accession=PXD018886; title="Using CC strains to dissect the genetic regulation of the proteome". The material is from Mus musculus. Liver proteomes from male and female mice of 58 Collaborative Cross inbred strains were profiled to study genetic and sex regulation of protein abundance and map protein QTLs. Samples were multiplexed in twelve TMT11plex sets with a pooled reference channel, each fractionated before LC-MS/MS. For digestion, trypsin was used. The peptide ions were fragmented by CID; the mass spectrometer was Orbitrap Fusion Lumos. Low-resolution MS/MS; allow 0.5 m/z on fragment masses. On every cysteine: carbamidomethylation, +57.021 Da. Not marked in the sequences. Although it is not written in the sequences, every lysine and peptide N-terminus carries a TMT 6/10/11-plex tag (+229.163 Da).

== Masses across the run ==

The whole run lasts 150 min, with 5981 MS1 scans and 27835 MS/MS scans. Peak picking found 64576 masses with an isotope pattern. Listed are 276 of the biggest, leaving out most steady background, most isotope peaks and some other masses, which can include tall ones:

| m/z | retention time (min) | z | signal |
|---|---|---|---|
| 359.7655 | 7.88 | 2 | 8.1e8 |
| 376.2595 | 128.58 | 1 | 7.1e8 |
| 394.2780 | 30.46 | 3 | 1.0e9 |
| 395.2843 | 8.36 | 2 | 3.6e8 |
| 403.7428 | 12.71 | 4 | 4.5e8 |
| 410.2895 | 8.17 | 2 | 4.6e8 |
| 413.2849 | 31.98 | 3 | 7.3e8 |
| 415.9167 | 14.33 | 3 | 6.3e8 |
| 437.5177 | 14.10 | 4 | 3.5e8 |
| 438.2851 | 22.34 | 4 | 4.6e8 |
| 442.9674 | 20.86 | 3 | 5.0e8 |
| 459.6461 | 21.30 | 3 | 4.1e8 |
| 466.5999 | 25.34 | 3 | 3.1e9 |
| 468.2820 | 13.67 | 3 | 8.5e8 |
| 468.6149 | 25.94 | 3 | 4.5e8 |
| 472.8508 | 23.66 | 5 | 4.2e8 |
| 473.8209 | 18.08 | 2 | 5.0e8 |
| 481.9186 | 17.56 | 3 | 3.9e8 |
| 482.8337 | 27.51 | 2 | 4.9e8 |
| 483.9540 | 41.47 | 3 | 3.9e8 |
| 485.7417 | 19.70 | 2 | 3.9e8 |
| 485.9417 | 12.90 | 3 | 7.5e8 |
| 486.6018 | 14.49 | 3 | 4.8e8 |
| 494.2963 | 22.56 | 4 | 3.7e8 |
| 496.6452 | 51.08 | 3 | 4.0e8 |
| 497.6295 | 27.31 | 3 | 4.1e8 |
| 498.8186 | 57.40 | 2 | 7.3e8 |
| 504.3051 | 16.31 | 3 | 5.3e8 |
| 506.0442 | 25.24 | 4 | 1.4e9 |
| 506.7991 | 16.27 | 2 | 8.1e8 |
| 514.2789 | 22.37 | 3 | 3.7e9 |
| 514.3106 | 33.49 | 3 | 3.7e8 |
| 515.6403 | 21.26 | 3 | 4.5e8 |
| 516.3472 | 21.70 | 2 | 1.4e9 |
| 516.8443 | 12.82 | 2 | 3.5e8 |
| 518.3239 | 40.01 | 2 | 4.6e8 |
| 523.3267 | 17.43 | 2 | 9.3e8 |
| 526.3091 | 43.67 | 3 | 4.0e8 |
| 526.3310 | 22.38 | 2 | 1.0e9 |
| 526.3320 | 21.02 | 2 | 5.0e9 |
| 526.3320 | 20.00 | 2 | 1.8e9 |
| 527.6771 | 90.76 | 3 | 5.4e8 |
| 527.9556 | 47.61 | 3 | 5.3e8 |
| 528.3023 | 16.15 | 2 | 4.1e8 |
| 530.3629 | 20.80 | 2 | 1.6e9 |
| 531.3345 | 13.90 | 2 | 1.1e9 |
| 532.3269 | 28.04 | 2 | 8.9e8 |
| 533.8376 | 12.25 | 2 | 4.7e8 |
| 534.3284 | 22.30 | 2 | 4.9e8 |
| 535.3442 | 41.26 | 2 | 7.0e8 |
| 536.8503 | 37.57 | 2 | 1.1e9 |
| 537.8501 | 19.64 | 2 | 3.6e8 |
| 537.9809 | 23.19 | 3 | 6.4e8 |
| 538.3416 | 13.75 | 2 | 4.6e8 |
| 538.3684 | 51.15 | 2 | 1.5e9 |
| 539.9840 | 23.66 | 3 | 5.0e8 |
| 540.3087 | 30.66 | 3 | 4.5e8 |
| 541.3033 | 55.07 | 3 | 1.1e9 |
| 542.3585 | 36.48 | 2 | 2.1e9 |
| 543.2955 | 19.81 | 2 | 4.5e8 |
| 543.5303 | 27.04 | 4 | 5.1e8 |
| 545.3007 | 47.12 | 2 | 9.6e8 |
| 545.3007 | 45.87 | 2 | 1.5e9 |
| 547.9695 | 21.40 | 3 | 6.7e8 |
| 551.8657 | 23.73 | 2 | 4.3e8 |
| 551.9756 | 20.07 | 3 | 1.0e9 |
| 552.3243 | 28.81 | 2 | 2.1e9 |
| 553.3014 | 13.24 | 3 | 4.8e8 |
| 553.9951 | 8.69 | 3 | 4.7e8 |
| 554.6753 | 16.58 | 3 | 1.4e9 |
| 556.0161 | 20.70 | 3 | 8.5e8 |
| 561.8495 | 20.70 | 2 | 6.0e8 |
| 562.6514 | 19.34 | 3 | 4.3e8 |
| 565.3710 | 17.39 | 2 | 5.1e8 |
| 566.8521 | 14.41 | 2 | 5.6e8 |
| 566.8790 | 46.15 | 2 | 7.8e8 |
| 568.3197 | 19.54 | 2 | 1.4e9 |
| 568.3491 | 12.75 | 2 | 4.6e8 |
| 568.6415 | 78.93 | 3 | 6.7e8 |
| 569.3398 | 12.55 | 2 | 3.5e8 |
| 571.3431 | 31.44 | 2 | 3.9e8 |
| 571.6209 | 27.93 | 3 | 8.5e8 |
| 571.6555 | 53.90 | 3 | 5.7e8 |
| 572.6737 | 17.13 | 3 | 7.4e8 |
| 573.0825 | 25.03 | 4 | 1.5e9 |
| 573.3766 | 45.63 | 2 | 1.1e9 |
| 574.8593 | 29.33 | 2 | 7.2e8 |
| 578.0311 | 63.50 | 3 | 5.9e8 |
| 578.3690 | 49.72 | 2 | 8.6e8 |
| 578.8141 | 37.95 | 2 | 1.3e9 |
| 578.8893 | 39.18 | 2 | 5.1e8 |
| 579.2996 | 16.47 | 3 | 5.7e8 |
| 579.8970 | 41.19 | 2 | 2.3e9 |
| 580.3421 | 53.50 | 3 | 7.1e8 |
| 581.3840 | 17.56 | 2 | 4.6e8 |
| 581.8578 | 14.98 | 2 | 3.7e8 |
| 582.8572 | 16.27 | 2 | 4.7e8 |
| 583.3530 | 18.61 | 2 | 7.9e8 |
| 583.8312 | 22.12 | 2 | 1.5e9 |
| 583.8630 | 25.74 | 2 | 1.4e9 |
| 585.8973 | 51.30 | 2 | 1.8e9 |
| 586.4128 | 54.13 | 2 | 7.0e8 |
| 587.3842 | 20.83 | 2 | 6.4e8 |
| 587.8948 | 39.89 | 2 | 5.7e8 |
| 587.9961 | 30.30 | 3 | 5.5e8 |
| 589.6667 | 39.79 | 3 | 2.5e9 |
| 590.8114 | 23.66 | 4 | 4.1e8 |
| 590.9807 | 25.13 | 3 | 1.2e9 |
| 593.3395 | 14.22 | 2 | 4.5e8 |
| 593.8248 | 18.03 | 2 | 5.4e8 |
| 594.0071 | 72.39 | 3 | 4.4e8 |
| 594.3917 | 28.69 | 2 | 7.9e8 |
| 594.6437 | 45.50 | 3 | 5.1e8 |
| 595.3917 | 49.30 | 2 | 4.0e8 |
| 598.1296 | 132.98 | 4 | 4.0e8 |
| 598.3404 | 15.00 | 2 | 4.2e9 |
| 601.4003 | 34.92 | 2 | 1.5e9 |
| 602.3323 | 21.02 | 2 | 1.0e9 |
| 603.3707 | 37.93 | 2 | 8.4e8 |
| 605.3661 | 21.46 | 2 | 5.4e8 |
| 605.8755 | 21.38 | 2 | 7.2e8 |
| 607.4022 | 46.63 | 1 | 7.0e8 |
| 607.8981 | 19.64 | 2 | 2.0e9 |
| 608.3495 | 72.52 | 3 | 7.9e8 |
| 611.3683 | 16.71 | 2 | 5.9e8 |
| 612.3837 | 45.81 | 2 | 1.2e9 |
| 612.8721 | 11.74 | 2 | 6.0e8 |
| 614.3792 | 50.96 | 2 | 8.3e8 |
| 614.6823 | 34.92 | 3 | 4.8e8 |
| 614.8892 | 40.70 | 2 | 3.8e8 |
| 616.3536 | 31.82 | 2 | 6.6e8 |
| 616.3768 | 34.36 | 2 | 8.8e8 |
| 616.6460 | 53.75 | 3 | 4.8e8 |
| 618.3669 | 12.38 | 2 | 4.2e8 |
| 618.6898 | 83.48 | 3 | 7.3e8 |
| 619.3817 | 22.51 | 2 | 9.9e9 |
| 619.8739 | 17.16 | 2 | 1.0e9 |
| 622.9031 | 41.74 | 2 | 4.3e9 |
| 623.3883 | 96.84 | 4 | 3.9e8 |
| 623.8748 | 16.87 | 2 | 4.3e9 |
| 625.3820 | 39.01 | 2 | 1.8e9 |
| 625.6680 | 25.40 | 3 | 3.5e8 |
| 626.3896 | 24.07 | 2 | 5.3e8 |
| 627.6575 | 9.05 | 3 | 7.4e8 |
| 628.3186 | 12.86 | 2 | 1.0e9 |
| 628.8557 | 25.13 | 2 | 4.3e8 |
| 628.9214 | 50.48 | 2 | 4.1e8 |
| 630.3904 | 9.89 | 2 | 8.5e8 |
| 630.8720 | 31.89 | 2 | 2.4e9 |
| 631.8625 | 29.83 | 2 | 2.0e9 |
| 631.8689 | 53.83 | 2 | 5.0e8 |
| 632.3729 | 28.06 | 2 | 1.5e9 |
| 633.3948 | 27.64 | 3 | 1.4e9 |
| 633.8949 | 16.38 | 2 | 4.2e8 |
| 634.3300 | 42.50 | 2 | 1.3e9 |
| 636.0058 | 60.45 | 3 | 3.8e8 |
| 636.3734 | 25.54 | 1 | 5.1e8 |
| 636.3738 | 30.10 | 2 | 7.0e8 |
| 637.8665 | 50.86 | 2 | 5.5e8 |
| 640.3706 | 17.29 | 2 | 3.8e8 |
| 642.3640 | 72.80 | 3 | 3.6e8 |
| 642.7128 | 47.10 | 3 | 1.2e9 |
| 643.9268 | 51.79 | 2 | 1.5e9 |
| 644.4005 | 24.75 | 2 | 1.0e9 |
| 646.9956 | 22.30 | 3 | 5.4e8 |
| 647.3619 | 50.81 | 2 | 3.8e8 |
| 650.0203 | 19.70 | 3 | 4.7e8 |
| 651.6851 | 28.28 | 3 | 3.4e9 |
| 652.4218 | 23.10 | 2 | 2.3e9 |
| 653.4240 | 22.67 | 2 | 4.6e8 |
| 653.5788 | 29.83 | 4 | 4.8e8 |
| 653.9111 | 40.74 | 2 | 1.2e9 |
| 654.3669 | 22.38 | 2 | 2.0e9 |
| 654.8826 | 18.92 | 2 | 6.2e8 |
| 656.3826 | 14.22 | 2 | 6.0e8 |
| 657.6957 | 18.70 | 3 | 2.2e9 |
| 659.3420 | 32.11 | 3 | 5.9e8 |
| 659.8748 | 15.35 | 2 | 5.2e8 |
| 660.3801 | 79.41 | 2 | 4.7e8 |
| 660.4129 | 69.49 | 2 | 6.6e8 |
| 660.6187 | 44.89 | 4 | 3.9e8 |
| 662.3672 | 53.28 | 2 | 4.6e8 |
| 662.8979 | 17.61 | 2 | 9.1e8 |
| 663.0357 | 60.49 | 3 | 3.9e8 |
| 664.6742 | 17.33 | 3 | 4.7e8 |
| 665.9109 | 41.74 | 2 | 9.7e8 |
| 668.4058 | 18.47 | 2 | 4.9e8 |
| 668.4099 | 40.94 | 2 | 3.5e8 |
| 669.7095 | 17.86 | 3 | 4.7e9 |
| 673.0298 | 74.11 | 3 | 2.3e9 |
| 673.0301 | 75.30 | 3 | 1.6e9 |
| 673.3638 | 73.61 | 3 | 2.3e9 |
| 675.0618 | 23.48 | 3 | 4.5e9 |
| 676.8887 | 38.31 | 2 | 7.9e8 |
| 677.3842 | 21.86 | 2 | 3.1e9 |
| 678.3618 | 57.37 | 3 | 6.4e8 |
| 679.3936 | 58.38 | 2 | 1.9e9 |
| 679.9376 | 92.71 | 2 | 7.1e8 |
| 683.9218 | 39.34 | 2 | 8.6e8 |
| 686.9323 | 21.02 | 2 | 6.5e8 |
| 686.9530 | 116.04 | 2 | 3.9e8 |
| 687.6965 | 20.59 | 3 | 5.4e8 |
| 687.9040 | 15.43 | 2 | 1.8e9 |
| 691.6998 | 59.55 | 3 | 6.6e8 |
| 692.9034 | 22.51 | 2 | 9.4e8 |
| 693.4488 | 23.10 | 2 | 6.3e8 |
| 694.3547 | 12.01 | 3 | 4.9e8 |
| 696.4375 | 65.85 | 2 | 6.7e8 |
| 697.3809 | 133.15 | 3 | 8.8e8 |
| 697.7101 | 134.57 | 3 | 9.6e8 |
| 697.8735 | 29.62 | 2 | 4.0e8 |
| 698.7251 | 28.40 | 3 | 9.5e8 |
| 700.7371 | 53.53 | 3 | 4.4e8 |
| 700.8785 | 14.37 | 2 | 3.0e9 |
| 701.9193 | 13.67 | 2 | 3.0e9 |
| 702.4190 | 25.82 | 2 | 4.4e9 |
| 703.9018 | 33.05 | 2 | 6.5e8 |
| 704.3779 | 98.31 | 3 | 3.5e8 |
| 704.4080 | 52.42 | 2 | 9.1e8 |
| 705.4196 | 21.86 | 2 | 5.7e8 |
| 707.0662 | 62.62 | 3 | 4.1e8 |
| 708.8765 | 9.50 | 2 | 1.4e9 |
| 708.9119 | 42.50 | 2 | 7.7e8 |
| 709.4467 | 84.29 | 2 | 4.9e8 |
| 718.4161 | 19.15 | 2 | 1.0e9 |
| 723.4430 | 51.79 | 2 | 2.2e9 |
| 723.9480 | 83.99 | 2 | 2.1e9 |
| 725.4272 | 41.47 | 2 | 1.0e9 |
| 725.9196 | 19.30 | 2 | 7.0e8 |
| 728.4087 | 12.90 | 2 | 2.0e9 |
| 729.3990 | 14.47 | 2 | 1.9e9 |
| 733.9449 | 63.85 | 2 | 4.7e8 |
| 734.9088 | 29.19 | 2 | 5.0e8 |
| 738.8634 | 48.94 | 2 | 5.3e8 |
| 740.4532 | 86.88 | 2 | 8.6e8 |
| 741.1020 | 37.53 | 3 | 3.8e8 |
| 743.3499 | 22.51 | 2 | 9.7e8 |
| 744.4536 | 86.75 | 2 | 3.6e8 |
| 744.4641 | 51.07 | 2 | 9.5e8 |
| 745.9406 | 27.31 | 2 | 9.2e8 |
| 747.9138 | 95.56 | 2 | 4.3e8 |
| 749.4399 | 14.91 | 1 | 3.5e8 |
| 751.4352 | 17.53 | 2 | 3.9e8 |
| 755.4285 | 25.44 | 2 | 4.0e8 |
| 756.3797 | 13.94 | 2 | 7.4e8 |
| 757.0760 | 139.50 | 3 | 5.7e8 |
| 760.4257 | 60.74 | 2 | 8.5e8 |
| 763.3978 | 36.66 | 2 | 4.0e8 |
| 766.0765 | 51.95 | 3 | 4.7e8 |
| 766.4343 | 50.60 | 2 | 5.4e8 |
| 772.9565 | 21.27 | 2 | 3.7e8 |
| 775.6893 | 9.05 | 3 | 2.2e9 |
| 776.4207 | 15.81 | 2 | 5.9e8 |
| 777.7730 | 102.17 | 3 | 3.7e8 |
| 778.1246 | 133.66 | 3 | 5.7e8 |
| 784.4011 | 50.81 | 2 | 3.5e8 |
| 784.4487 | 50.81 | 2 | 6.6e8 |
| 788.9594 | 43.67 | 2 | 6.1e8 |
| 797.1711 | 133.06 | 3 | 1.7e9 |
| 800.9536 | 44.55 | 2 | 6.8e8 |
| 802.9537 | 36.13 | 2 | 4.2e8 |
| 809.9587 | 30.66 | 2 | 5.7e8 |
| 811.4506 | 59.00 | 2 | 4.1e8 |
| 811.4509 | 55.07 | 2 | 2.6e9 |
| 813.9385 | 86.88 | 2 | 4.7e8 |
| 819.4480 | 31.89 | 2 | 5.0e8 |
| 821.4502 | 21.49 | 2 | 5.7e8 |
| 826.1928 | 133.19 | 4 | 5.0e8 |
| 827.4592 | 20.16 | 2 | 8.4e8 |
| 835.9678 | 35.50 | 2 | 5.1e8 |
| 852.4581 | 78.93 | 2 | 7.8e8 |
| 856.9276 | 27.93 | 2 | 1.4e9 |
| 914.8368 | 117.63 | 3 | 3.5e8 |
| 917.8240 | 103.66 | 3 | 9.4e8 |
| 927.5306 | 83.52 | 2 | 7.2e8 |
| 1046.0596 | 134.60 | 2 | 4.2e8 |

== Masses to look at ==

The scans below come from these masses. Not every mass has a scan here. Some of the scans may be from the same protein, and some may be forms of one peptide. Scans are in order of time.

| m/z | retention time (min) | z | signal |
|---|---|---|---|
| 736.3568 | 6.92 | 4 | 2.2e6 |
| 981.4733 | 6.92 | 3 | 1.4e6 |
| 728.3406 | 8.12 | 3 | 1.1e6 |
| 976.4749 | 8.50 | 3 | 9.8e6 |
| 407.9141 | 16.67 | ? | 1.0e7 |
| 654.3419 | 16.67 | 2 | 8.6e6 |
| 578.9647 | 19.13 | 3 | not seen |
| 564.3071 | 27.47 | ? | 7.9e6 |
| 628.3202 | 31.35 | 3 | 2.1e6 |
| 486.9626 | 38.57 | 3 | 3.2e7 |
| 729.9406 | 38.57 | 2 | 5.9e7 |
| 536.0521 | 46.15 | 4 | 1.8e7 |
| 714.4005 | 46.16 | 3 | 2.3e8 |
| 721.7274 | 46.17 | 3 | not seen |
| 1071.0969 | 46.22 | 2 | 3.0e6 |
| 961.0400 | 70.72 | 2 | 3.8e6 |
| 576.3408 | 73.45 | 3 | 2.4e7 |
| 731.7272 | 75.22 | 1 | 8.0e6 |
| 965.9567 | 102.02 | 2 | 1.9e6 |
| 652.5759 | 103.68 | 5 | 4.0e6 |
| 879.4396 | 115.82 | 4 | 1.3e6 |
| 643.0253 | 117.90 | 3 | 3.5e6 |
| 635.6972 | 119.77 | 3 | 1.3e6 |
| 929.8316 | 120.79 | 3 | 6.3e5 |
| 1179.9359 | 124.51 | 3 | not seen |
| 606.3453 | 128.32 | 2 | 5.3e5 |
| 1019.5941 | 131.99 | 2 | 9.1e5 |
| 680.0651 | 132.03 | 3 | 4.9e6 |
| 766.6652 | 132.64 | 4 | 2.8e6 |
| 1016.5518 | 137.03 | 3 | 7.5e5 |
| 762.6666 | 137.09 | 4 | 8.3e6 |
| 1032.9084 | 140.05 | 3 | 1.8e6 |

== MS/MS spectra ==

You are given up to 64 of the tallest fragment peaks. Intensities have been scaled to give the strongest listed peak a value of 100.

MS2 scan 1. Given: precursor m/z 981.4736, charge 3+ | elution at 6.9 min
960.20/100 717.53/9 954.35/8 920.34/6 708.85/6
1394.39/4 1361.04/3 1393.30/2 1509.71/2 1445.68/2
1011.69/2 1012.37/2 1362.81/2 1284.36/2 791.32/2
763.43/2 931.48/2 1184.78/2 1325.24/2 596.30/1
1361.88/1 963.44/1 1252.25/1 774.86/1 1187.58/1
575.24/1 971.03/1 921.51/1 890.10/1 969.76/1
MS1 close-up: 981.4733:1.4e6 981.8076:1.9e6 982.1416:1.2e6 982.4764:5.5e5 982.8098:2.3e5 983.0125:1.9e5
Assignments: 717.53 y8^2+ | 1012.37 y13^2+ | 920.34 b6 | 1394.39 b10 | 1509.71 b11 +D | 954.35 y12-H2O^2+ | 921.51 b6 M+1
Peptide matches:
* SEESEEPM[Oxidation]ETDQNAKEEEK - high
Source protein: Heat shock 70 kDa protein 4 (Hspa4, Q61316)

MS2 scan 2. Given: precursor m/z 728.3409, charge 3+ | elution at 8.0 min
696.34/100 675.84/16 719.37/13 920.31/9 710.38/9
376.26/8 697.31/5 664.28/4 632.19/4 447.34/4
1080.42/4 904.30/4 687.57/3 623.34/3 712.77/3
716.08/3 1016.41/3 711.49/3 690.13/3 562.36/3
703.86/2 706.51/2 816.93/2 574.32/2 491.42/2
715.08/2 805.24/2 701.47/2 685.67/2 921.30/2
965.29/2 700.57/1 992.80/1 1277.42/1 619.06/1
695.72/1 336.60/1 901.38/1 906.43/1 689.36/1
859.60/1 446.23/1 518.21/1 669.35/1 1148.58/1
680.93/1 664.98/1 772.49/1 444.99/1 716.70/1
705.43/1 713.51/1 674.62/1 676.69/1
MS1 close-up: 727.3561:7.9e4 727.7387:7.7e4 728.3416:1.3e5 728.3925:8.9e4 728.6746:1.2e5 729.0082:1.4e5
Assignments: 376.26 y1 +K | 447.34 y2 +A | 562.36 y3 +N[Deamidated] | 632.19 y9^2+ | 696.34 y10^2+ +E | 920.31 b6 | 904.30 b14^2+ | 623.34 y9-H2O^2+ | 921.30 b6 M+1
Peptide matches:
* SEESEEPMETDQN[Deamidated]AK - fairly high
* SEESEEPMETDQ[Deamidated]NAK - very low
Source protein: Heat shock 70 kDa protein 4 (Hspa4, Q61316)

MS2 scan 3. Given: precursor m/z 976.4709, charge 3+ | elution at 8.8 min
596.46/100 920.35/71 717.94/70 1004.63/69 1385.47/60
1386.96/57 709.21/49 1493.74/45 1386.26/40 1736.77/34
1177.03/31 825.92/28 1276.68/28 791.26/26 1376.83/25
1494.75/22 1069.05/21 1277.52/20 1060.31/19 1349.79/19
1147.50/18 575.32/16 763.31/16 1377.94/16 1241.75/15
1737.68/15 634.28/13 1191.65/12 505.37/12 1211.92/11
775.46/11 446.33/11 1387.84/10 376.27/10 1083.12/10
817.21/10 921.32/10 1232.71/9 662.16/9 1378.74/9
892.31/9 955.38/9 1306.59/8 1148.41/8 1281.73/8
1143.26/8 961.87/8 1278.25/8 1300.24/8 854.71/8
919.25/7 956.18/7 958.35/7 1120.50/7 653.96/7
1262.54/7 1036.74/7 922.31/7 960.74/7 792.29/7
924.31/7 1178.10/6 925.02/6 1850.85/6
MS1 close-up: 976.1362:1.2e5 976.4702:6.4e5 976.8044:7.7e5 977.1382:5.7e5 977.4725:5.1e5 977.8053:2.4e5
Relative to scan 2, the neutral mass is about 744.39 Da heavier. The peaks in common include scan 2's b6 and y1. Moved by the same mass, divided by the ion's charge: scan 2's b14^2+ to 1276.68 (b18^2+ here), y2 to 1191.65 (y6 here), y9^2+ to 1004.63 (y13^2+ here).
Assignments: 376.27 y1 +K | 505.37 y2 +E | 634.28 y3 +E | 763.31 y4 +E | 1191.65 y6 +AK | 596.46 y6^2+ | 653.96 y7^2+ +N[Deamidated] | 717.94 y8^2+ +Q | 775.46 y9^2+ +D | 825.92 y10^2+ +T | 1004.63 y13^2+ +PME | 1069.05 y14^2+ +E | 1177.03 y16^2+ +SE | 1241.75 y17^2+ +E | 446.33 b2 +SE | 575.32 b3 +E | 662.16 b4 +S | 791.26 b5 +E | 920.35 b6 +E | 1493.74 b11 | 1736.77 b13 +QN[Deamidated] | 1083.12 b15^2+ +AK | 1147.50 b16^2+ +E | 1211.92 b17^2+ +E | 1276.68 b18^2+ +E | 1232.71 y17-H2O^2+ | 892.31 a6 | 1306.59 y7 or y18^2+ | 792.29 b5 M+1 | 921.32 b6 M+1 | 1494.75 b11 M+1 | 1737.68 b13 M+1
Peptide matches:
* SEESEEPMETDQN[Deamidated]AKEEEK - high
Source protein: Heat shock 70 kDa protein 4 (Hspa4, Q61316)

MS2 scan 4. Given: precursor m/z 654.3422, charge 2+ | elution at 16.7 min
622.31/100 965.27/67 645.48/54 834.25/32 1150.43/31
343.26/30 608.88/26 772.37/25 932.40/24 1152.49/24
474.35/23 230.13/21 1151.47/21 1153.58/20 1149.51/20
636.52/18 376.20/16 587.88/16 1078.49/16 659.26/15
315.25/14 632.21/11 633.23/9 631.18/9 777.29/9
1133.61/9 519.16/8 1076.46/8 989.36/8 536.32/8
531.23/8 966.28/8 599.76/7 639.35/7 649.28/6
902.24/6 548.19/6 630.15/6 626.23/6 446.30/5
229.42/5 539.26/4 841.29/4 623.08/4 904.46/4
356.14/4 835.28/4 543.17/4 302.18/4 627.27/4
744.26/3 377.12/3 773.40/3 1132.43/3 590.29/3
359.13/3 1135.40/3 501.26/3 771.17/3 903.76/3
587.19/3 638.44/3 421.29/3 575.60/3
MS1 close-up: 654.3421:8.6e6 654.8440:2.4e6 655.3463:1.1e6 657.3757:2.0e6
Assignments: 376.20 y4 | 536.32 y5 +C | 649.28 y6 +L | 777.29 y7 +Q | 834.25 y8 +G | 965.27 y9 +M | 343.26 b1 +L | 474.35 b2 +M | 531.23 b3 +G | 659.26 b4 +Q | 772.37 b5 +L | 932.40 b6 +C | 989.36 b7 +G | 1076.46 b8 +S | 1133.61 b9 +G | 302.18 y3-NH3 | 359.13 y4-NH3 | 519.16 y5-NH3 | 632.21 y6-NH3 | 315.25 a1 | 446.30 a2 | 904.46 a6 | 631.18 y6-H2O or a4 | 645.48 precursor-H2O^2+ | 377.12 y4 M+1 | 773.40 b5 M+1 | 835.28 y8 M+1 | 966.28 y9 M+1
Peptide matches:
* LMGQLCGSGR - high
Source protein: Extracellular matrix protein 1 (Ecm1, Q61508)

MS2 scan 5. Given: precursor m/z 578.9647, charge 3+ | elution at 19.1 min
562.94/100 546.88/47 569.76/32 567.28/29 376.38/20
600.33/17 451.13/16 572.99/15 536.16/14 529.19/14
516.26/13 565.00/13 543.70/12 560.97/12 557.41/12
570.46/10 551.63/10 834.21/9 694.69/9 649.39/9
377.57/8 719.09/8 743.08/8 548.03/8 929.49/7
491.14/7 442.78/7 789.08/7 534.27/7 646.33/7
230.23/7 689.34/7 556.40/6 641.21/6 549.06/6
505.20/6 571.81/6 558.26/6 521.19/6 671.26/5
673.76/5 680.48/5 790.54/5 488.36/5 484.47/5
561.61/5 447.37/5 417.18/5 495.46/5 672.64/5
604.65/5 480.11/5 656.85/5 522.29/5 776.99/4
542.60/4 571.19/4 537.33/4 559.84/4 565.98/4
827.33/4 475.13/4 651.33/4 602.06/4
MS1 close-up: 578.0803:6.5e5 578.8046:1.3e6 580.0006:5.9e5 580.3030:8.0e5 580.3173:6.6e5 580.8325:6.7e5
Compared with scan 4, this peptide measures about 427.20 Da heavier. Recurring here: that scan's y4, y5, y6 and y8.
Assignments: 376.38 y4 | 536.16 y5 +C | 649.39 y6 +L | 834.21 y8 +GQ | 543.70 b8^2+ | 600.33 b9^2+ +L | 572.99 precursor-H2O^3+ | 537.33 y5 M+1
Peptide matches:
* VTPNLM[Oxidation]GQLCGSGR - fairly high
Source protein: Extracellular matrix protein 1 (Ecm1, Q61508)

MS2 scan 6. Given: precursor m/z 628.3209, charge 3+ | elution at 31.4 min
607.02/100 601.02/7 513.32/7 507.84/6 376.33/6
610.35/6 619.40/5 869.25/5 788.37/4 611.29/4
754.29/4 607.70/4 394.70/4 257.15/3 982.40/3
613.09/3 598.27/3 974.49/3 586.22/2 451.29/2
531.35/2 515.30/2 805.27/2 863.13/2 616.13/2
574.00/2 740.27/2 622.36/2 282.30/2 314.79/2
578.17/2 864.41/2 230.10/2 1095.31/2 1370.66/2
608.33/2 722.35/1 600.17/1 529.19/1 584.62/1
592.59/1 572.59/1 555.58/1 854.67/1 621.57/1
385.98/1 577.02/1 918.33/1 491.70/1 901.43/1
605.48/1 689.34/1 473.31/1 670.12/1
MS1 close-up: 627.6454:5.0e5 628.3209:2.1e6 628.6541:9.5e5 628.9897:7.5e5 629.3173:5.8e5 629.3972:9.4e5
Assignments: 376.33 y1 +K | 513.32 y2 +H | 257.15 y2^2+ | 788.37 y4 +CD | 394.70 y4^2+ | 451.29 y5^2+ +L | 507.84 y6^2+ +L | 740.27 b4 | 869.25 b5 +E | 982.40 b6 +L | 610.35 y3-H2O | 619.40 b8-H2O^2+
Peptide matches:
* M[Oxidation]ESFELLCDHK - high
Source protein: Regulator of microtubule dynamics protein 2 (Rmdn2, Q8BSE0)

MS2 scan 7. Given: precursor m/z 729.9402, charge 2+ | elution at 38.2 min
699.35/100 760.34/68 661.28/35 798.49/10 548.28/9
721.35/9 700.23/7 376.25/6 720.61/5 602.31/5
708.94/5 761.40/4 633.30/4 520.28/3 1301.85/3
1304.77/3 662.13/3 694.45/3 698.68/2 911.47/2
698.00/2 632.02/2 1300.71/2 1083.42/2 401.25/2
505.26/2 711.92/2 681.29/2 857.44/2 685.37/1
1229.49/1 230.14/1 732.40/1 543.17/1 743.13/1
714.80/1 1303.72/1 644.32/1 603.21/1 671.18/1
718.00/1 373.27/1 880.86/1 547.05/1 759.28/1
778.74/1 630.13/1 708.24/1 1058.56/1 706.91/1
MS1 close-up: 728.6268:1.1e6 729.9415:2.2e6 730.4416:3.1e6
Assignments: 376.25 y1 +K | 505.26 y2 +E | 602.31 y3 +P | 699.35 y4 +P | 798.49 y5 +V | 911.47 y6 +L | 548.28 b3 +GNF | 661.28 b4 +L | 760.34 b5 +V | 857.44 b6 +P | 1083.42 b8 +PE | 520.28 a3 | 633.30 a4 | 603.21 y3 M+1 | 662.13 b4 M+1 | 700.23 y4 M+1 | 761.40 b5 M+1
Peptide matches:
* GNFLVPPEK - high
Source protein: Phytanoyl-CoA dioxygenase domain-containing protein 1 (Phyhd1, Q9DB26)

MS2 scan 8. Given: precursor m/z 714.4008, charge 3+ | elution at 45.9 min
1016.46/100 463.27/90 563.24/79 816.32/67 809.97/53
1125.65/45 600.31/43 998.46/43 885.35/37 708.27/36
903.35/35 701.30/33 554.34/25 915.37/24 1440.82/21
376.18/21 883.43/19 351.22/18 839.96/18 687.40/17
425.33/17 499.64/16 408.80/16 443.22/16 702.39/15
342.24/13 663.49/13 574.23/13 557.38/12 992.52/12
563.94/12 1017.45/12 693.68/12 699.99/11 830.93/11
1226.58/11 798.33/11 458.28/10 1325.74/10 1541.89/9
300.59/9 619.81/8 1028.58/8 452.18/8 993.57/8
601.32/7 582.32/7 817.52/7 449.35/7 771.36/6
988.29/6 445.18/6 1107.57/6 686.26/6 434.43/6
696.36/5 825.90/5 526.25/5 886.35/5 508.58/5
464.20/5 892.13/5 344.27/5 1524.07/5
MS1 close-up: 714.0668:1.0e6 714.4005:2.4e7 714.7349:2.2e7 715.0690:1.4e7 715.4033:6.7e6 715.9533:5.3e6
Assignments: 376.18 y1 +K | 463.27 y2 +S | 600.31 y3 +H | 300.59 y3^2+ | 701.30 y4 +T | 351.22 y4^2+ | 915.37 y6 +VD | 458.28 y6^2+ | 1028.58 y7 +L | 1125.65 y8 +P | 563.24 y8^2+ | 619.81 y9^2+ +L | 892.13 y14^2+ | 574.23 b3 +ETN | 687.40 b4 +L | 344.27 b4^2+ | 903.35 b6 +ES | 452.18 b6^2+ | 1016.46 b7 +L | 508.58 b7^2+ | 557.38 b8^2+ +P | 1226.58 b9 +L | 1440.82 b11 +VD | 1541.89 b12 +T | 771.36 b12^2+ | 839.96 b13^2+ +H | 445.18 y2-H2O | 582.32 y3-H2O | 1107.57 y8-H2O | 554.34 y8-H2O^2+ | 885.35 b6-H2O | 998.46 b7-H2O | 499.64 b7-H2O^2+ | 830.93 b13-H2O^2+ | 408.80 y5^2+ or b5^2+ | 663.49 y10^2+ or b10^2+ | 798.33 b5-H2O or y5-H2O | 816.32 y5 or b5 | 1325.74 y10 or b10 | 708.27 precursor-H2O^3+ | 464.20 y2 M+1 | 601.32 y3 M+1 | 702.39 y4 M+1 | 1017.45 b7 M+1
Peptide matches:
* ETNLESLPLVDTHSK - high
Source protein: Vimentin (Vim, P20152)

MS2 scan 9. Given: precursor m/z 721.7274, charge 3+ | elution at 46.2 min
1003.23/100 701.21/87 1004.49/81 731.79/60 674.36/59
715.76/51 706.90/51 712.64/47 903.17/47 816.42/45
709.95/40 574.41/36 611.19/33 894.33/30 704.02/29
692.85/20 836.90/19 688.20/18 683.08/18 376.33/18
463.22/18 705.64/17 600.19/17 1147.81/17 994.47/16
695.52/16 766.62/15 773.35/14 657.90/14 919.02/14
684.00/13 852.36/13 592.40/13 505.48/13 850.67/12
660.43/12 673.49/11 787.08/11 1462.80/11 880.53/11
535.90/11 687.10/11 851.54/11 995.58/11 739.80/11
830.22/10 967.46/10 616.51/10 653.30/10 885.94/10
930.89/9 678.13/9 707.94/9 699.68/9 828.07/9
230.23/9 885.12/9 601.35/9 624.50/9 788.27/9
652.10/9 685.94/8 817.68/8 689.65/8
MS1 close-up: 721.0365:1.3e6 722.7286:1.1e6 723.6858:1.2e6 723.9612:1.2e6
Assignments: -
Peptide matches: no reliable match

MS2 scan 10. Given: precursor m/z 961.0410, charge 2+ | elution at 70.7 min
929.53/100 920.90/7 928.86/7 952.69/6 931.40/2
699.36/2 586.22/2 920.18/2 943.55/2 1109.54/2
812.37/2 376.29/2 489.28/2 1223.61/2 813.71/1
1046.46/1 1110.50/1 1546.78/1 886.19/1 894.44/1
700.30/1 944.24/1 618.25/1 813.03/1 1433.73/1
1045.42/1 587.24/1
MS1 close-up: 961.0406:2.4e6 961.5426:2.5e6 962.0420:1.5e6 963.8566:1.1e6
Assignments: 489.28 y2 +LK | 894.44 y5 +M[Oxidation]EE | 586.22 b3 +LNE | 699.36 b4 +L | 952.69 precursor-NH3^2+ | 587.24 b3 M+1 | 700.30 b4 M+1
Peptide matches:
* LNELLTNM[Oxidation]EELK - fairly high
Source protein: Regulator of microtubule dynamics protein 2 (Rmdn2, Q8BSE0)

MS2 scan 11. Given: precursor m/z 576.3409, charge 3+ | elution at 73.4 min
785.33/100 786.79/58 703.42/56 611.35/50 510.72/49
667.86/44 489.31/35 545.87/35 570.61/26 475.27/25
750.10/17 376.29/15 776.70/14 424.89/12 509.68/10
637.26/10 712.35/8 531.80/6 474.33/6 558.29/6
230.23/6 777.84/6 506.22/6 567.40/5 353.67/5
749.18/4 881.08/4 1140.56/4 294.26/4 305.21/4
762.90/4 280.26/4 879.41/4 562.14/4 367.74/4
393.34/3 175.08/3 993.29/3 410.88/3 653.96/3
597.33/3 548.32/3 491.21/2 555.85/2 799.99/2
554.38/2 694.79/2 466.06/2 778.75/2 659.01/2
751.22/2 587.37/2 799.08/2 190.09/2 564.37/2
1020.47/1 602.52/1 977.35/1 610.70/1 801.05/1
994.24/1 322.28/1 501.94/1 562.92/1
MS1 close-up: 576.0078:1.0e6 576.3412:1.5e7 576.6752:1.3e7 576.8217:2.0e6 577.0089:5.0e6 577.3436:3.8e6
Assignments: 175.08 y1 +R | 393.34 y3 +AF | 506.22 y4 +I | 637.26 y5 +M | 750.10 y6 +L | 879.41 y7 +E | 993.29 y8 +N | 1140.56 y9 +F | 294.26 b1^2+ +K | 424.89 b3^2+ +FN | 489.31 b4^2+ +E | 545.87 b5^2+ +L | 611.35 b6^2+ +M | 667.86 b7^2+ +I | 703.42 b8^2+ +A | 776.70 b9^2+ +F | 751.22 y6 M+1 | 994.24 y8 M+1
Peptide matches:
* KFNELMIAFR - high
Source protein: NADPH-dependent 3-demethoxyubiquinone 3-hydroxylase, mitochondrial (Coq7, P97478)

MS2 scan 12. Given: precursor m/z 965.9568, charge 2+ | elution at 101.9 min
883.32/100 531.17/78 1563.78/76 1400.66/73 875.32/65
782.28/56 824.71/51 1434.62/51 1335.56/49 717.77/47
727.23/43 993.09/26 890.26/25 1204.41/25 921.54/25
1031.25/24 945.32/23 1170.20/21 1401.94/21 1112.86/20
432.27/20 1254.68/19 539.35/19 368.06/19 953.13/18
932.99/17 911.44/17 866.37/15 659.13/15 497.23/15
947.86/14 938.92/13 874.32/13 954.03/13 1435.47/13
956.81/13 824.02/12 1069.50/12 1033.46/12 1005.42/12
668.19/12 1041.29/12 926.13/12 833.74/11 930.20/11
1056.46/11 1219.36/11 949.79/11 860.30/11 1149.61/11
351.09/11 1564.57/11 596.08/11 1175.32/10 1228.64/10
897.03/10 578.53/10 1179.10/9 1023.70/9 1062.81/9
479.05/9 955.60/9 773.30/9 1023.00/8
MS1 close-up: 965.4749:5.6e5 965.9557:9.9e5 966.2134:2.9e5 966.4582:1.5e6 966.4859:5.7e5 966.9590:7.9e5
Assignments: 368.06 y2 +WY | 497.23 y3 +E | 596.08 y4 +V | 782.28 y5 +W | 1041.29 y8 +DGS | 1204.41 y9 +Y | 1400.66 y11 +PV | 432.27 b2 +SD | 531.17 b3 +V | 727.23 b5 +PV | 890.26 b6 +Y | 1005.42 b7 +D | 1149.61 b9 +GS | 1335.56 b10 +W | 1434.62 b11 +V | 1563.78 b12 +E | 351.09 y2-NH3 | 956.81 precursor-H2O^2+ | 1435.47 b11 M+1
Peptide matches:
* SDVPVYDGSWVEWY - high
Source protein: 3-mercaptopyruvate sulfurtransferase (Mpst, Q99J99)

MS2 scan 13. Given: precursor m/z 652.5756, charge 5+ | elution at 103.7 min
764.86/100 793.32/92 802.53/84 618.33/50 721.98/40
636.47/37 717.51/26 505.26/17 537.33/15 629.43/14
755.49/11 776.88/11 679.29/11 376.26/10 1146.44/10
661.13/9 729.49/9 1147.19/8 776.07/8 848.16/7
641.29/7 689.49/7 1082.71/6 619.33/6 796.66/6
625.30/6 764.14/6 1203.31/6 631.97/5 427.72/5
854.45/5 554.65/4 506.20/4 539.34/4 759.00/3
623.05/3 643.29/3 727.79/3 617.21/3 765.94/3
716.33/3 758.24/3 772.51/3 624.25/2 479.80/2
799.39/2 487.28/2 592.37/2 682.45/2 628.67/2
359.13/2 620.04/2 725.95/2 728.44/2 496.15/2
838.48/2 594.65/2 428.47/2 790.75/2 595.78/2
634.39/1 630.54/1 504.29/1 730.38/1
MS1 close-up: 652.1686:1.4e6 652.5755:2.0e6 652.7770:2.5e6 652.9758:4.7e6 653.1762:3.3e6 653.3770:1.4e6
Assignments: 376.26 y1 +K | 505.26 y2 +E | 618.33 y3 +L | 717.51 y4 +V | 854.45 y5 +H | 427.72 y5^2+ | 799.39 y11^2+ | 729.49 y16^3+ | 716.33 b2 +EK | 479.80 b4^2+ +IE | 537.33 b5^2+ +D | 623.05 b7^2+ +NG | 679.29 b13^3+ | 1082.71 b14^2+ +E | 721.98 b14^3+ | 1146.44 b15^2+ +Q | 764.86 b15^3+ | 1203.31 b16^2+ +I | 802.53 b16^3+ | 487.28 y2-H2O | 506.20 y2 M+1 | 619.33 y3 M+1
Peptide matches:
* EKIEDNGNFRLFLEQIHVLEK - high
Source protein: Major urinary protein 2 (Mup2, P11589)

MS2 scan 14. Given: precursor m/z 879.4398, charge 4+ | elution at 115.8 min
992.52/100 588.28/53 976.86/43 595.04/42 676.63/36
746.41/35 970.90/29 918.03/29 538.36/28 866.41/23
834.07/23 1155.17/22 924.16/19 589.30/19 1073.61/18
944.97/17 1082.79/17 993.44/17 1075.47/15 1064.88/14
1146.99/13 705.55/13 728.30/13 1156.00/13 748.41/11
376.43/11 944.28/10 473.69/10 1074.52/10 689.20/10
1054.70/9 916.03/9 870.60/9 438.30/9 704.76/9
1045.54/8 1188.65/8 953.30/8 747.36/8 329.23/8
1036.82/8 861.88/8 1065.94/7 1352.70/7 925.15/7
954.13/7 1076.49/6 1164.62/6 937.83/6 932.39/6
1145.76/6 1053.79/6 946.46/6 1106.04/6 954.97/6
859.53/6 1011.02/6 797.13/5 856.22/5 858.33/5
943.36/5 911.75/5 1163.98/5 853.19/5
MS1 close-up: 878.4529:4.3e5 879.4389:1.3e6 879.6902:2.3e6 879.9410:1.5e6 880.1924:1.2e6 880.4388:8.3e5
Assignments: 376.43 y1 +K | 588.28 y3 +PD | 689.20 y4 +T | 746.41 y5 +G | 932.39 y6 +W | 953.30 y15^2+ | 1082.79 y18^2+ +GSN | 329.23 b1 +V | 728.30 b5 | 438.30 b6^2+ +F | 1075.47 b8 +AE | 538.36 b8^2+ | 1188.65 b9 +L | 676.63 b10^2+ +Y | 748.41 b12^2+ +GS | 834.07 b14^2+ +NG | 916.03 y14-H2O^2+ | 1073.61 y18-H2O^2+ | 858.33 b6-NH3 | 595.04 b9^2+ or y8^2+ | 589.30 y3 M+1 | 747.36 y5 M+1 | 1076.49 b8 M+1
Peptide matches:
* VPMNGFAELYGSNGPQSFTVEQWGTPDK - high
Source protein: E3 ubiquitin-protein ligase NEDD4 (Nedd4, P46935)

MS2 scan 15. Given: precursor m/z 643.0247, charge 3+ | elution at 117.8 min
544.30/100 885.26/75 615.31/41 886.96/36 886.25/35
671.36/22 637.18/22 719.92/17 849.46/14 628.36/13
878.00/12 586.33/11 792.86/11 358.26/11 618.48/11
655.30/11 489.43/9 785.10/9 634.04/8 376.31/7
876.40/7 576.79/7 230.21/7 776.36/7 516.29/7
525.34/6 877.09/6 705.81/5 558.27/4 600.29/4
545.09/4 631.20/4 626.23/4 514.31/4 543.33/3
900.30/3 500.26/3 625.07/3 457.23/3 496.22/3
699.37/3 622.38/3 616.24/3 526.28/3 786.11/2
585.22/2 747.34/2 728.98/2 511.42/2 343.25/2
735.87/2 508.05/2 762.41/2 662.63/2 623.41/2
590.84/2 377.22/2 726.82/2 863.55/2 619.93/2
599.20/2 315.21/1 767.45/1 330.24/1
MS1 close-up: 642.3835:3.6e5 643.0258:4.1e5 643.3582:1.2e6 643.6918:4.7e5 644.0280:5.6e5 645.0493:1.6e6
Against scan 10, this peptide measures about 5.98 Da heavier. Shared peaks include scan 10's b3, b4 and y2.
Assignments: 376.31 y1 +K | 489.43 y2 +L | 618.48 y3 +E | 615.31 y8^2+ | 671.36 y9^2+ +L | 792.86 y11^2+ +NE | 343.25 b1 +L | 586.33 b3 +NE | 699.37 b4 +L | 514.31 b7^2+ +LTN | 655.30 b9^2+ +ME[Cation:Na] | 719.92 b10^2+ +E | 358.26 y1-H2O | 637.18 precursor-H2O^3+ | 377.22 y1 M+1
Peptide matches:
* LNELLTNMEELK + a sodium ion in place of a proton (+21.982 Da) (site open) - fairly high
Source protein: Regulator of microtubule dynamics protein 2 (Rmdn2, Q8BSE0)

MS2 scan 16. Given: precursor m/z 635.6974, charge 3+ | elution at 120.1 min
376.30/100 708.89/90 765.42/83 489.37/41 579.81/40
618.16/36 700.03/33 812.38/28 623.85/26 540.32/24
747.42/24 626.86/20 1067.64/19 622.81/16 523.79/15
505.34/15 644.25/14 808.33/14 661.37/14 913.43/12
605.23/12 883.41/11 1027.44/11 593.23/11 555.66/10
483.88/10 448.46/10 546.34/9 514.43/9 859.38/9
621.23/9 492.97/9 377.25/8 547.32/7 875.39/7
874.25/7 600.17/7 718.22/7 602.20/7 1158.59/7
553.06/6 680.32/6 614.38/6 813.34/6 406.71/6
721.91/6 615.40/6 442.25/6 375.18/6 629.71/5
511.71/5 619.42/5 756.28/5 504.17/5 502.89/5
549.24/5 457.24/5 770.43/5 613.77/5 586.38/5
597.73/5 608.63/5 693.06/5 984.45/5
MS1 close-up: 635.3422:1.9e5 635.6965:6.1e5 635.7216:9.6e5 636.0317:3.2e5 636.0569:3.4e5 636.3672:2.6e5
Compared with scan 15, this peptide measures about 21.98 Da lighter. Shared peaks include that scan's b3, b7^2+, y1, y2 and y3. Shifted by that mass, divided by the ion's charge: that scan's b9^2+ to 644.25, b10^2+ to 708.89.
Assignments: 376.30 y1 +K | 489.37 y2 +L | 618.16 y3 +E | 747.42 y4 +E | 586.38 b3 +LNE | 812.38 b5 +LL | 913.43 b6 +T | 1027.44 b7 +N | 514.43 b7^2+ | 1158.59 b8 +M | 579.81 b8^2+ | 644.25 b9^2+ +E | 708.89 b10^2+ +E | 765.42 b11^2+ +L | 448.46 b6-H2O^2+ | 505.34 b7-H2O^2+ | 700.03 b10-H2O^2+ | 377.25 y1 M+1 | 813.34 b5 M+1
Peptide matches:
* LNELLTNMEELK - high
Source protein: Regulator of microtubule dynamics protein 2 (Rmdn2, Q8BSE0)

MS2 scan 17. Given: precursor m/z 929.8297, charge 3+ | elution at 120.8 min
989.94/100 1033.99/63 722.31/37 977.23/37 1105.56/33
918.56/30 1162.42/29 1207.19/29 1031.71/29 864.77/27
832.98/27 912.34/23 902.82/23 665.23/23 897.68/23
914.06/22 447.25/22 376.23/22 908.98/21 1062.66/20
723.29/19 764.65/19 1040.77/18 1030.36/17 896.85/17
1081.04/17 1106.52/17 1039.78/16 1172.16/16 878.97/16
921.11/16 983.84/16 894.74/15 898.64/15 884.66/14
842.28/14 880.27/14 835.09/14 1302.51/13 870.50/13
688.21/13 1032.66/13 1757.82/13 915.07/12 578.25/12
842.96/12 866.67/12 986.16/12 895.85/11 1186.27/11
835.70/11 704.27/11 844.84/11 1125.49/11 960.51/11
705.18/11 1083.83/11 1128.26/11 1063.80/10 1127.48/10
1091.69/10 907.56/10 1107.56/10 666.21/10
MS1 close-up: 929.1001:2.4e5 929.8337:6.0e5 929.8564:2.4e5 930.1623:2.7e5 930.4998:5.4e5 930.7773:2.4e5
Assignments: -
Peptide matches: unknown

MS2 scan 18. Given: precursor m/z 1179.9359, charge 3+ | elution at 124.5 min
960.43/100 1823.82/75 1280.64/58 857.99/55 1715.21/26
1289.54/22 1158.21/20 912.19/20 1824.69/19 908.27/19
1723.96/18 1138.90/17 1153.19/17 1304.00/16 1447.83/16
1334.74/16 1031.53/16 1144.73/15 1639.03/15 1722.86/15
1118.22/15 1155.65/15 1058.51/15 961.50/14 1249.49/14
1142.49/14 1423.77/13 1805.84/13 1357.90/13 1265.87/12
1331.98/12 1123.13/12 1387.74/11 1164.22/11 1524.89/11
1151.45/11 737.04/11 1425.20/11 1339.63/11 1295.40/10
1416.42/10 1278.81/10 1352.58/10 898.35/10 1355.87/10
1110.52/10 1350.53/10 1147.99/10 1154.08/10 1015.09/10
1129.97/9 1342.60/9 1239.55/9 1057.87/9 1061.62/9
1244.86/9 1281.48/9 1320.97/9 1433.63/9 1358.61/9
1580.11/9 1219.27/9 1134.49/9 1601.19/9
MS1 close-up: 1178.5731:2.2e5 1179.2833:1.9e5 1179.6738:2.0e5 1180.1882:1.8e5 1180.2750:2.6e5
Assignments: 960.43 y7 | 1031.53 y8 +A | 1334.74 y11 +DST | 1447.83 y12 +I | 857.99 y15^2+ +PGL | 1278.81 b9 | 1722.86 b13 | 1823.82 b14 +T | 1289.54 b22^2+ | 1425.20 b25^2+ +PSS | 1280.64 b22-H2O^2+ | 1416.42 b25-H2O^2+ | 961.50 y7 M+1 | 1723.96 b13 M+1 | 1824.69 b14 M+1
Peptide matches:
* ESLSMLDLCESDLTPGLIDSTAPSSELAK - fairly high
Source protein: Pseudouridylate synthase RPUSD2 (Rpusd2, Q149F1)

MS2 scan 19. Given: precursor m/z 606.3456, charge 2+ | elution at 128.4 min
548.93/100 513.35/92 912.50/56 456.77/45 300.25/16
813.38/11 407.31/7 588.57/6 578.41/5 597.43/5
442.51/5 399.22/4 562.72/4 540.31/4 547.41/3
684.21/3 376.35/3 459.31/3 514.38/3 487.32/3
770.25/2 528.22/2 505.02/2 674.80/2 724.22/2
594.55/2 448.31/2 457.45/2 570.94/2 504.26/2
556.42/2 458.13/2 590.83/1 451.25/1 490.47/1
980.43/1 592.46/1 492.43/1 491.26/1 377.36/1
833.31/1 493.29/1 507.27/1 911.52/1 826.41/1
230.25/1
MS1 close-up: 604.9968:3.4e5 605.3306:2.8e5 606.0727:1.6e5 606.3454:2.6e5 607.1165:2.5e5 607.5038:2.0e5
Assignments: 300.25 y3 +PAL | 399.22 y4 +V | 813.38 b6 | 912.50 b7 +V | 597.43 precursor-H2O^2+
Peptide matches:
* APGEQTVPAL - low
Source protein: FACT complex subunit SPT16 (Supt16h, Q920B9), if the peptide is right

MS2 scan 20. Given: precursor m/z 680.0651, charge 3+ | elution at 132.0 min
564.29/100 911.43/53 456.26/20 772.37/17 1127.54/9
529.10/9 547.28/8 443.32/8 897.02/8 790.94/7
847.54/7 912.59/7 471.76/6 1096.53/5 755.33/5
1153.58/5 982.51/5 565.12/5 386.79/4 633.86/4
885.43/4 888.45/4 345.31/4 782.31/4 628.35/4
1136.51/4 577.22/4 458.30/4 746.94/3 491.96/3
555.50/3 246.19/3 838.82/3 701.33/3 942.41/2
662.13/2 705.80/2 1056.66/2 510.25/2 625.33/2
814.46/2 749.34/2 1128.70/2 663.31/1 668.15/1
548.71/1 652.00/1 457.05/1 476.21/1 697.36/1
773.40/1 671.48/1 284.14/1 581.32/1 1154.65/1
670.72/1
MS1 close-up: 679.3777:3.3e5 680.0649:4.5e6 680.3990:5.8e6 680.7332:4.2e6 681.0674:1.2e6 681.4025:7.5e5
Assignments: 246.19 y2 +AR | 628.35 y6 | 814.46 y7 +W | 911.43 y8 +P | 456.26 y8^2+ | 982.51 y9 +A | 491.96 y9^2+ | 1096.53 y10 +N | 1153.58 y11 +G | 577.22 y11^2+ | 633.86 y12^2+ +L | 476.21 b2 +FV | 547.28 b3 +A | 701.33 b5 +PG | 772.37 b6 +A | 885.43 b7 +L | 443.32 b7^2+ | 942.41 b8 +G | 1056.66 b9 +N | 1127.54 b10 +A | 564.29 b10^2+ | 705.80 b12^2+ +PW | 790.94 b14^2+ +VA | 847.54 b15^2+ +L | 897.02 b16^2+ +V | 1136.51 y11-NH3 | 529.10 b9^2+ or y5 | 773.40 b6 M+1 | 912.59 y8 M+1 | 1128.70 b10 M+1 | 1154.65 y11 M+1
Peptide matches:
* FVAPGALGNAPWVALVAR - high
Source protein: E3 ubiquitin-protein ligase RNF149 (Rnf149, Q3U2C5)

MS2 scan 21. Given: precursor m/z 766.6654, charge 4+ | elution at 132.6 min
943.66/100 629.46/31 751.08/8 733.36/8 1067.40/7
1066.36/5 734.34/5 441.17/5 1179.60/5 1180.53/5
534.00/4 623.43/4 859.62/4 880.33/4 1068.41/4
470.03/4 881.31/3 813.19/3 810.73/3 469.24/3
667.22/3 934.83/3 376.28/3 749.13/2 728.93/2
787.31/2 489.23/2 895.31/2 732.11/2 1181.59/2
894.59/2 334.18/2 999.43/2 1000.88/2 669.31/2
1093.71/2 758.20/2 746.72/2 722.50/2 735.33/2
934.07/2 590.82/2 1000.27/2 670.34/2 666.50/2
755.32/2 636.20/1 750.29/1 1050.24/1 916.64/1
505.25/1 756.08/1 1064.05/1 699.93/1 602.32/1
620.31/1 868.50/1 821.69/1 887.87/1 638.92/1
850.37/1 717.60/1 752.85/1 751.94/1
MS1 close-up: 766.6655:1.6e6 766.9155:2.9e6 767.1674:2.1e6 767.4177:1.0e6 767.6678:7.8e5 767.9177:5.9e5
Assignments: 376.28 y1 +K | 489.23 y2 +L | 894.59 y13^2+ | 629.46 y14^3+ +P | 880.33 b6 | 1066.36 b8 +GE | 1179.60 b9 +I
Peptide matches:
* M[Oxidation]AATLFGEIPYSTVHEALHNFLK - high
Source protein: Regulator of microtubule dynamics protein 2 (Rmdn2, Q8BSE0)

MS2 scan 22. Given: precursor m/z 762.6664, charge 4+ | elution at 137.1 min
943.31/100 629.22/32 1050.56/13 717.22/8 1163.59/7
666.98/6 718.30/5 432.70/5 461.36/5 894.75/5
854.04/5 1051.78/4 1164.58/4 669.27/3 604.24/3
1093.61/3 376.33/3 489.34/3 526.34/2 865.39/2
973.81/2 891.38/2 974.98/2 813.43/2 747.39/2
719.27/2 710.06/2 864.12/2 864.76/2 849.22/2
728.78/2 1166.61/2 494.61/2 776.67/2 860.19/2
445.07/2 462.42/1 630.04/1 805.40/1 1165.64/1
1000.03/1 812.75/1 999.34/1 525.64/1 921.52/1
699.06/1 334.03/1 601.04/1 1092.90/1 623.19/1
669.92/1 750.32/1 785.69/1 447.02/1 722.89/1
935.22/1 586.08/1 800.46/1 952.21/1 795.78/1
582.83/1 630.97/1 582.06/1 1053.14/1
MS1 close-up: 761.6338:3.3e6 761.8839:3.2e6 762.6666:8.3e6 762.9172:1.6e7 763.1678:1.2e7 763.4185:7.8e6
Against scan 21, this peptide measures about 16.00 Da lighter. Shared peaks include scan 21's y1, y2, y13^2+ and y14^3+. Moved by the same mass: scan 21's b8 to 1050.56, b9 to 1163.59.
Assignments: 376.33 y1 +K | 489.34 y2 +L | 669.27 y9^2+ | 894.75 y13^2+ | 943.31 y14^2+ +P | 629.22 y14^3+ | 666.98 y15^3+ +I | 604.24 b4 | 717.22 b5 +L | 1050.56 b8 +FGE | 1163.59 b9 +I | 1164.58 b9 M+1
Peptide matches:
* MAATLFGEIPYSTVHEALHNFLK - high
Source protein: Regulator of microtubule dynamics protein 2 (Rmdn2, Q8BSE0)

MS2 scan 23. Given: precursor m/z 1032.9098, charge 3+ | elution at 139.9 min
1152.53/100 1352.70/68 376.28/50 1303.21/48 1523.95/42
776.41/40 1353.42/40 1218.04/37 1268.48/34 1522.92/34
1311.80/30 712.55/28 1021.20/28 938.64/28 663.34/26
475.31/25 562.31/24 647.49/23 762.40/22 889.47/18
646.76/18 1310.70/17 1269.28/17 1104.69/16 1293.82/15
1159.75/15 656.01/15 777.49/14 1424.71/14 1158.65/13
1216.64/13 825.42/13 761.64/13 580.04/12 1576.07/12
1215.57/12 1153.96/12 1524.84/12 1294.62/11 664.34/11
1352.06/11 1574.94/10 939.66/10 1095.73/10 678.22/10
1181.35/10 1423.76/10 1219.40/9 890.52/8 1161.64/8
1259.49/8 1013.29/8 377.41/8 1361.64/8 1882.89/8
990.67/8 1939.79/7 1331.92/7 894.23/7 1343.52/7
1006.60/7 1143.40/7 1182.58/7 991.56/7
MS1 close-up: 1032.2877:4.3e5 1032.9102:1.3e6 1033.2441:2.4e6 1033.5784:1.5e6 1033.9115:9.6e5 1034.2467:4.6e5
Assignments: 376.28 y1 +K | 475.31 y2 +V | 562.31 y3 +S | 663.34 y4 +T | 776.41 y5 +L | 889.47 y6 +I | 990.67 y7 +T | 1158.65 y9 +PA | 580.04 y9^2+ | 1215.57 y10 +G | 1574.94 y13 +DED | 894.23 y15^2+ +LV | 678.22 b4 | 825.42 b5 +F | 938.64 b6 +I | 1310.70 b10 | 656.01 b10^2+ | 1423.76 b11 +L | 712.55 b11^2+ | 1522.92 b12 +V | 762.40 b12^2+ | 1104.69 b19^2+ | 1218.04 b21^2+ +IL | 1268.48 b22^2+ +T | 1311.80 b23^2+ +S | 1361.64 b24^2+ +V | 1095.73 b19-H2O^2+ | 377.41 y1 M+1 | 664.34 y4 M+1 | 777.49 y5 M+1 | 890.52 y6 M+1 | 939.66 b6 M+1 | 1576.07 y13 M+1
Peptide matches:
* TYALFIGDTVLVDEDGPATILTSVK - high
Source protein: FACT complex subunit SPT16 (Supt16h, Q920B9)

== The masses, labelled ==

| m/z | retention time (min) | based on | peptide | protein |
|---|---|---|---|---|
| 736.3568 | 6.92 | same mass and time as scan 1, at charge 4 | SEESEEPM[Oxidation]ETDQNAKEEEK | Hspa4 |
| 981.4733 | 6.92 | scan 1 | SEESEEPM[Oxidation]ETDQNAKEEEK | Hspa4 |
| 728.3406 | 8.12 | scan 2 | SEESEEPMETDQN[Deamidated]AK (site uncertain) | Hspa4 |
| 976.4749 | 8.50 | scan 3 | SEESEEPMETDQN[Deamidated]AKEEEK | Hspa4 |
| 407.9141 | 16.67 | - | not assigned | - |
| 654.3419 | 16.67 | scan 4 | LMGQLCGSGR | Ecm1 |
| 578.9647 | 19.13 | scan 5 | VTPNLM[Oxidation]GQLCGSGR | Ecm1 |
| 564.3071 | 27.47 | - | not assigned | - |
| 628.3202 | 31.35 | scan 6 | M[Oxidation]ESFELLCDHK | Rmdn2 |
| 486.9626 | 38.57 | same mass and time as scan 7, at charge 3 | GNFLVPPEK | Phyhd1 |
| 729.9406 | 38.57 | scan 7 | GNFLVPPEK | Phyhd1 |
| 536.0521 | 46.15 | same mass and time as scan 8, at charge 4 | ETNLESLPLVDTHSK | Vim |
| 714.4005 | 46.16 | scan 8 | ETNLESLPLVDTHSK | Vim |
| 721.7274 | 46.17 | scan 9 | not assigned | - |
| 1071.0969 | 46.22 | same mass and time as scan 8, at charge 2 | ETNLESLPLVDTHSK | Vim |
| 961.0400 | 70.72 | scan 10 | LNELLTNM[Oxidation]EELK | Rmdn2 |
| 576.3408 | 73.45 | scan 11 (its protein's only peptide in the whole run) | KFNELMIAFR | Coq7 (rests on one peptide) |
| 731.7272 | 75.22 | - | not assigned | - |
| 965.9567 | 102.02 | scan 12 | SDVPVYDGSWVEWY | Mpst |
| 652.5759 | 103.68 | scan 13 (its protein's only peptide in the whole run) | EKIEDNGNFRLFLEQIHVLEK | Mup2 (rests on one peptide) |
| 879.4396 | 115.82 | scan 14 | VPMNGFAELYGSNGPQSFTVEQWGTPDK | Nedd4 |
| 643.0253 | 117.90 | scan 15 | LNELLTNMEELK + a sodium ion in place of a proton (+21.982 Da) (site open) | Rmdn2 |
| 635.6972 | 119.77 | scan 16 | LNELLTNMEELK | Rmdn2 |
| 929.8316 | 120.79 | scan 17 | not assigned | - |
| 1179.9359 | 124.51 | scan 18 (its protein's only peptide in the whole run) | ESLSMLDLCESDLTPGLIDSTAPSSELAK | Rpusd2 (rests on one peptide) |
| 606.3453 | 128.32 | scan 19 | APGEQTVPAL (only a guess) | Supt16h, if the peptide is right |
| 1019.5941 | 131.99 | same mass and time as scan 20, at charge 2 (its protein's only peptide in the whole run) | FVAPGALGNAPWVALVAR | Rnf149 (rests on one peptide) |
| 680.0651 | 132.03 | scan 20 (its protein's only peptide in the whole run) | FVAPGALGNAPWVALVAR | Rnf149 (rests on one peptide) |
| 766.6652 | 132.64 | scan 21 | M[Oxidation]AATLFGEIPYSTVHEALHNFLK | Rmdn2 |
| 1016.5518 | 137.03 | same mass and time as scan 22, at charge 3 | MAATLFGEIPYSTVHEALHNFLK | Rmdn2 |
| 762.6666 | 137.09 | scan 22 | MAATLFGEIPYSTVHEALHNFLK | Rmdn2 |
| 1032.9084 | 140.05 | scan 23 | TYALFIGDTVLVDEDGPATILTSVK | Supt16h |

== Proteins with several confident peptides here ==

- Scans 1, 2 and 3: 2 peptides of Heat shock 70 kDa protein 4 (Hspa4, Q61316). These scans cover residues 503-521 of its 841 residues.
- Scans 4 and 5: 2 peptides of Extracellular matrix protein 1 (Ecm1, Q61508). These scans cover residues 436-449 of its 559 residues.
- Scans 6, 10, 15, 16, 21 and 22: 3 peptides of Regulator of microtubule dynamics protein 2 (Rmdn2, Q8BSE0). These scans cover residues 79-90, 197-207 and 326-348 of its 410 residues.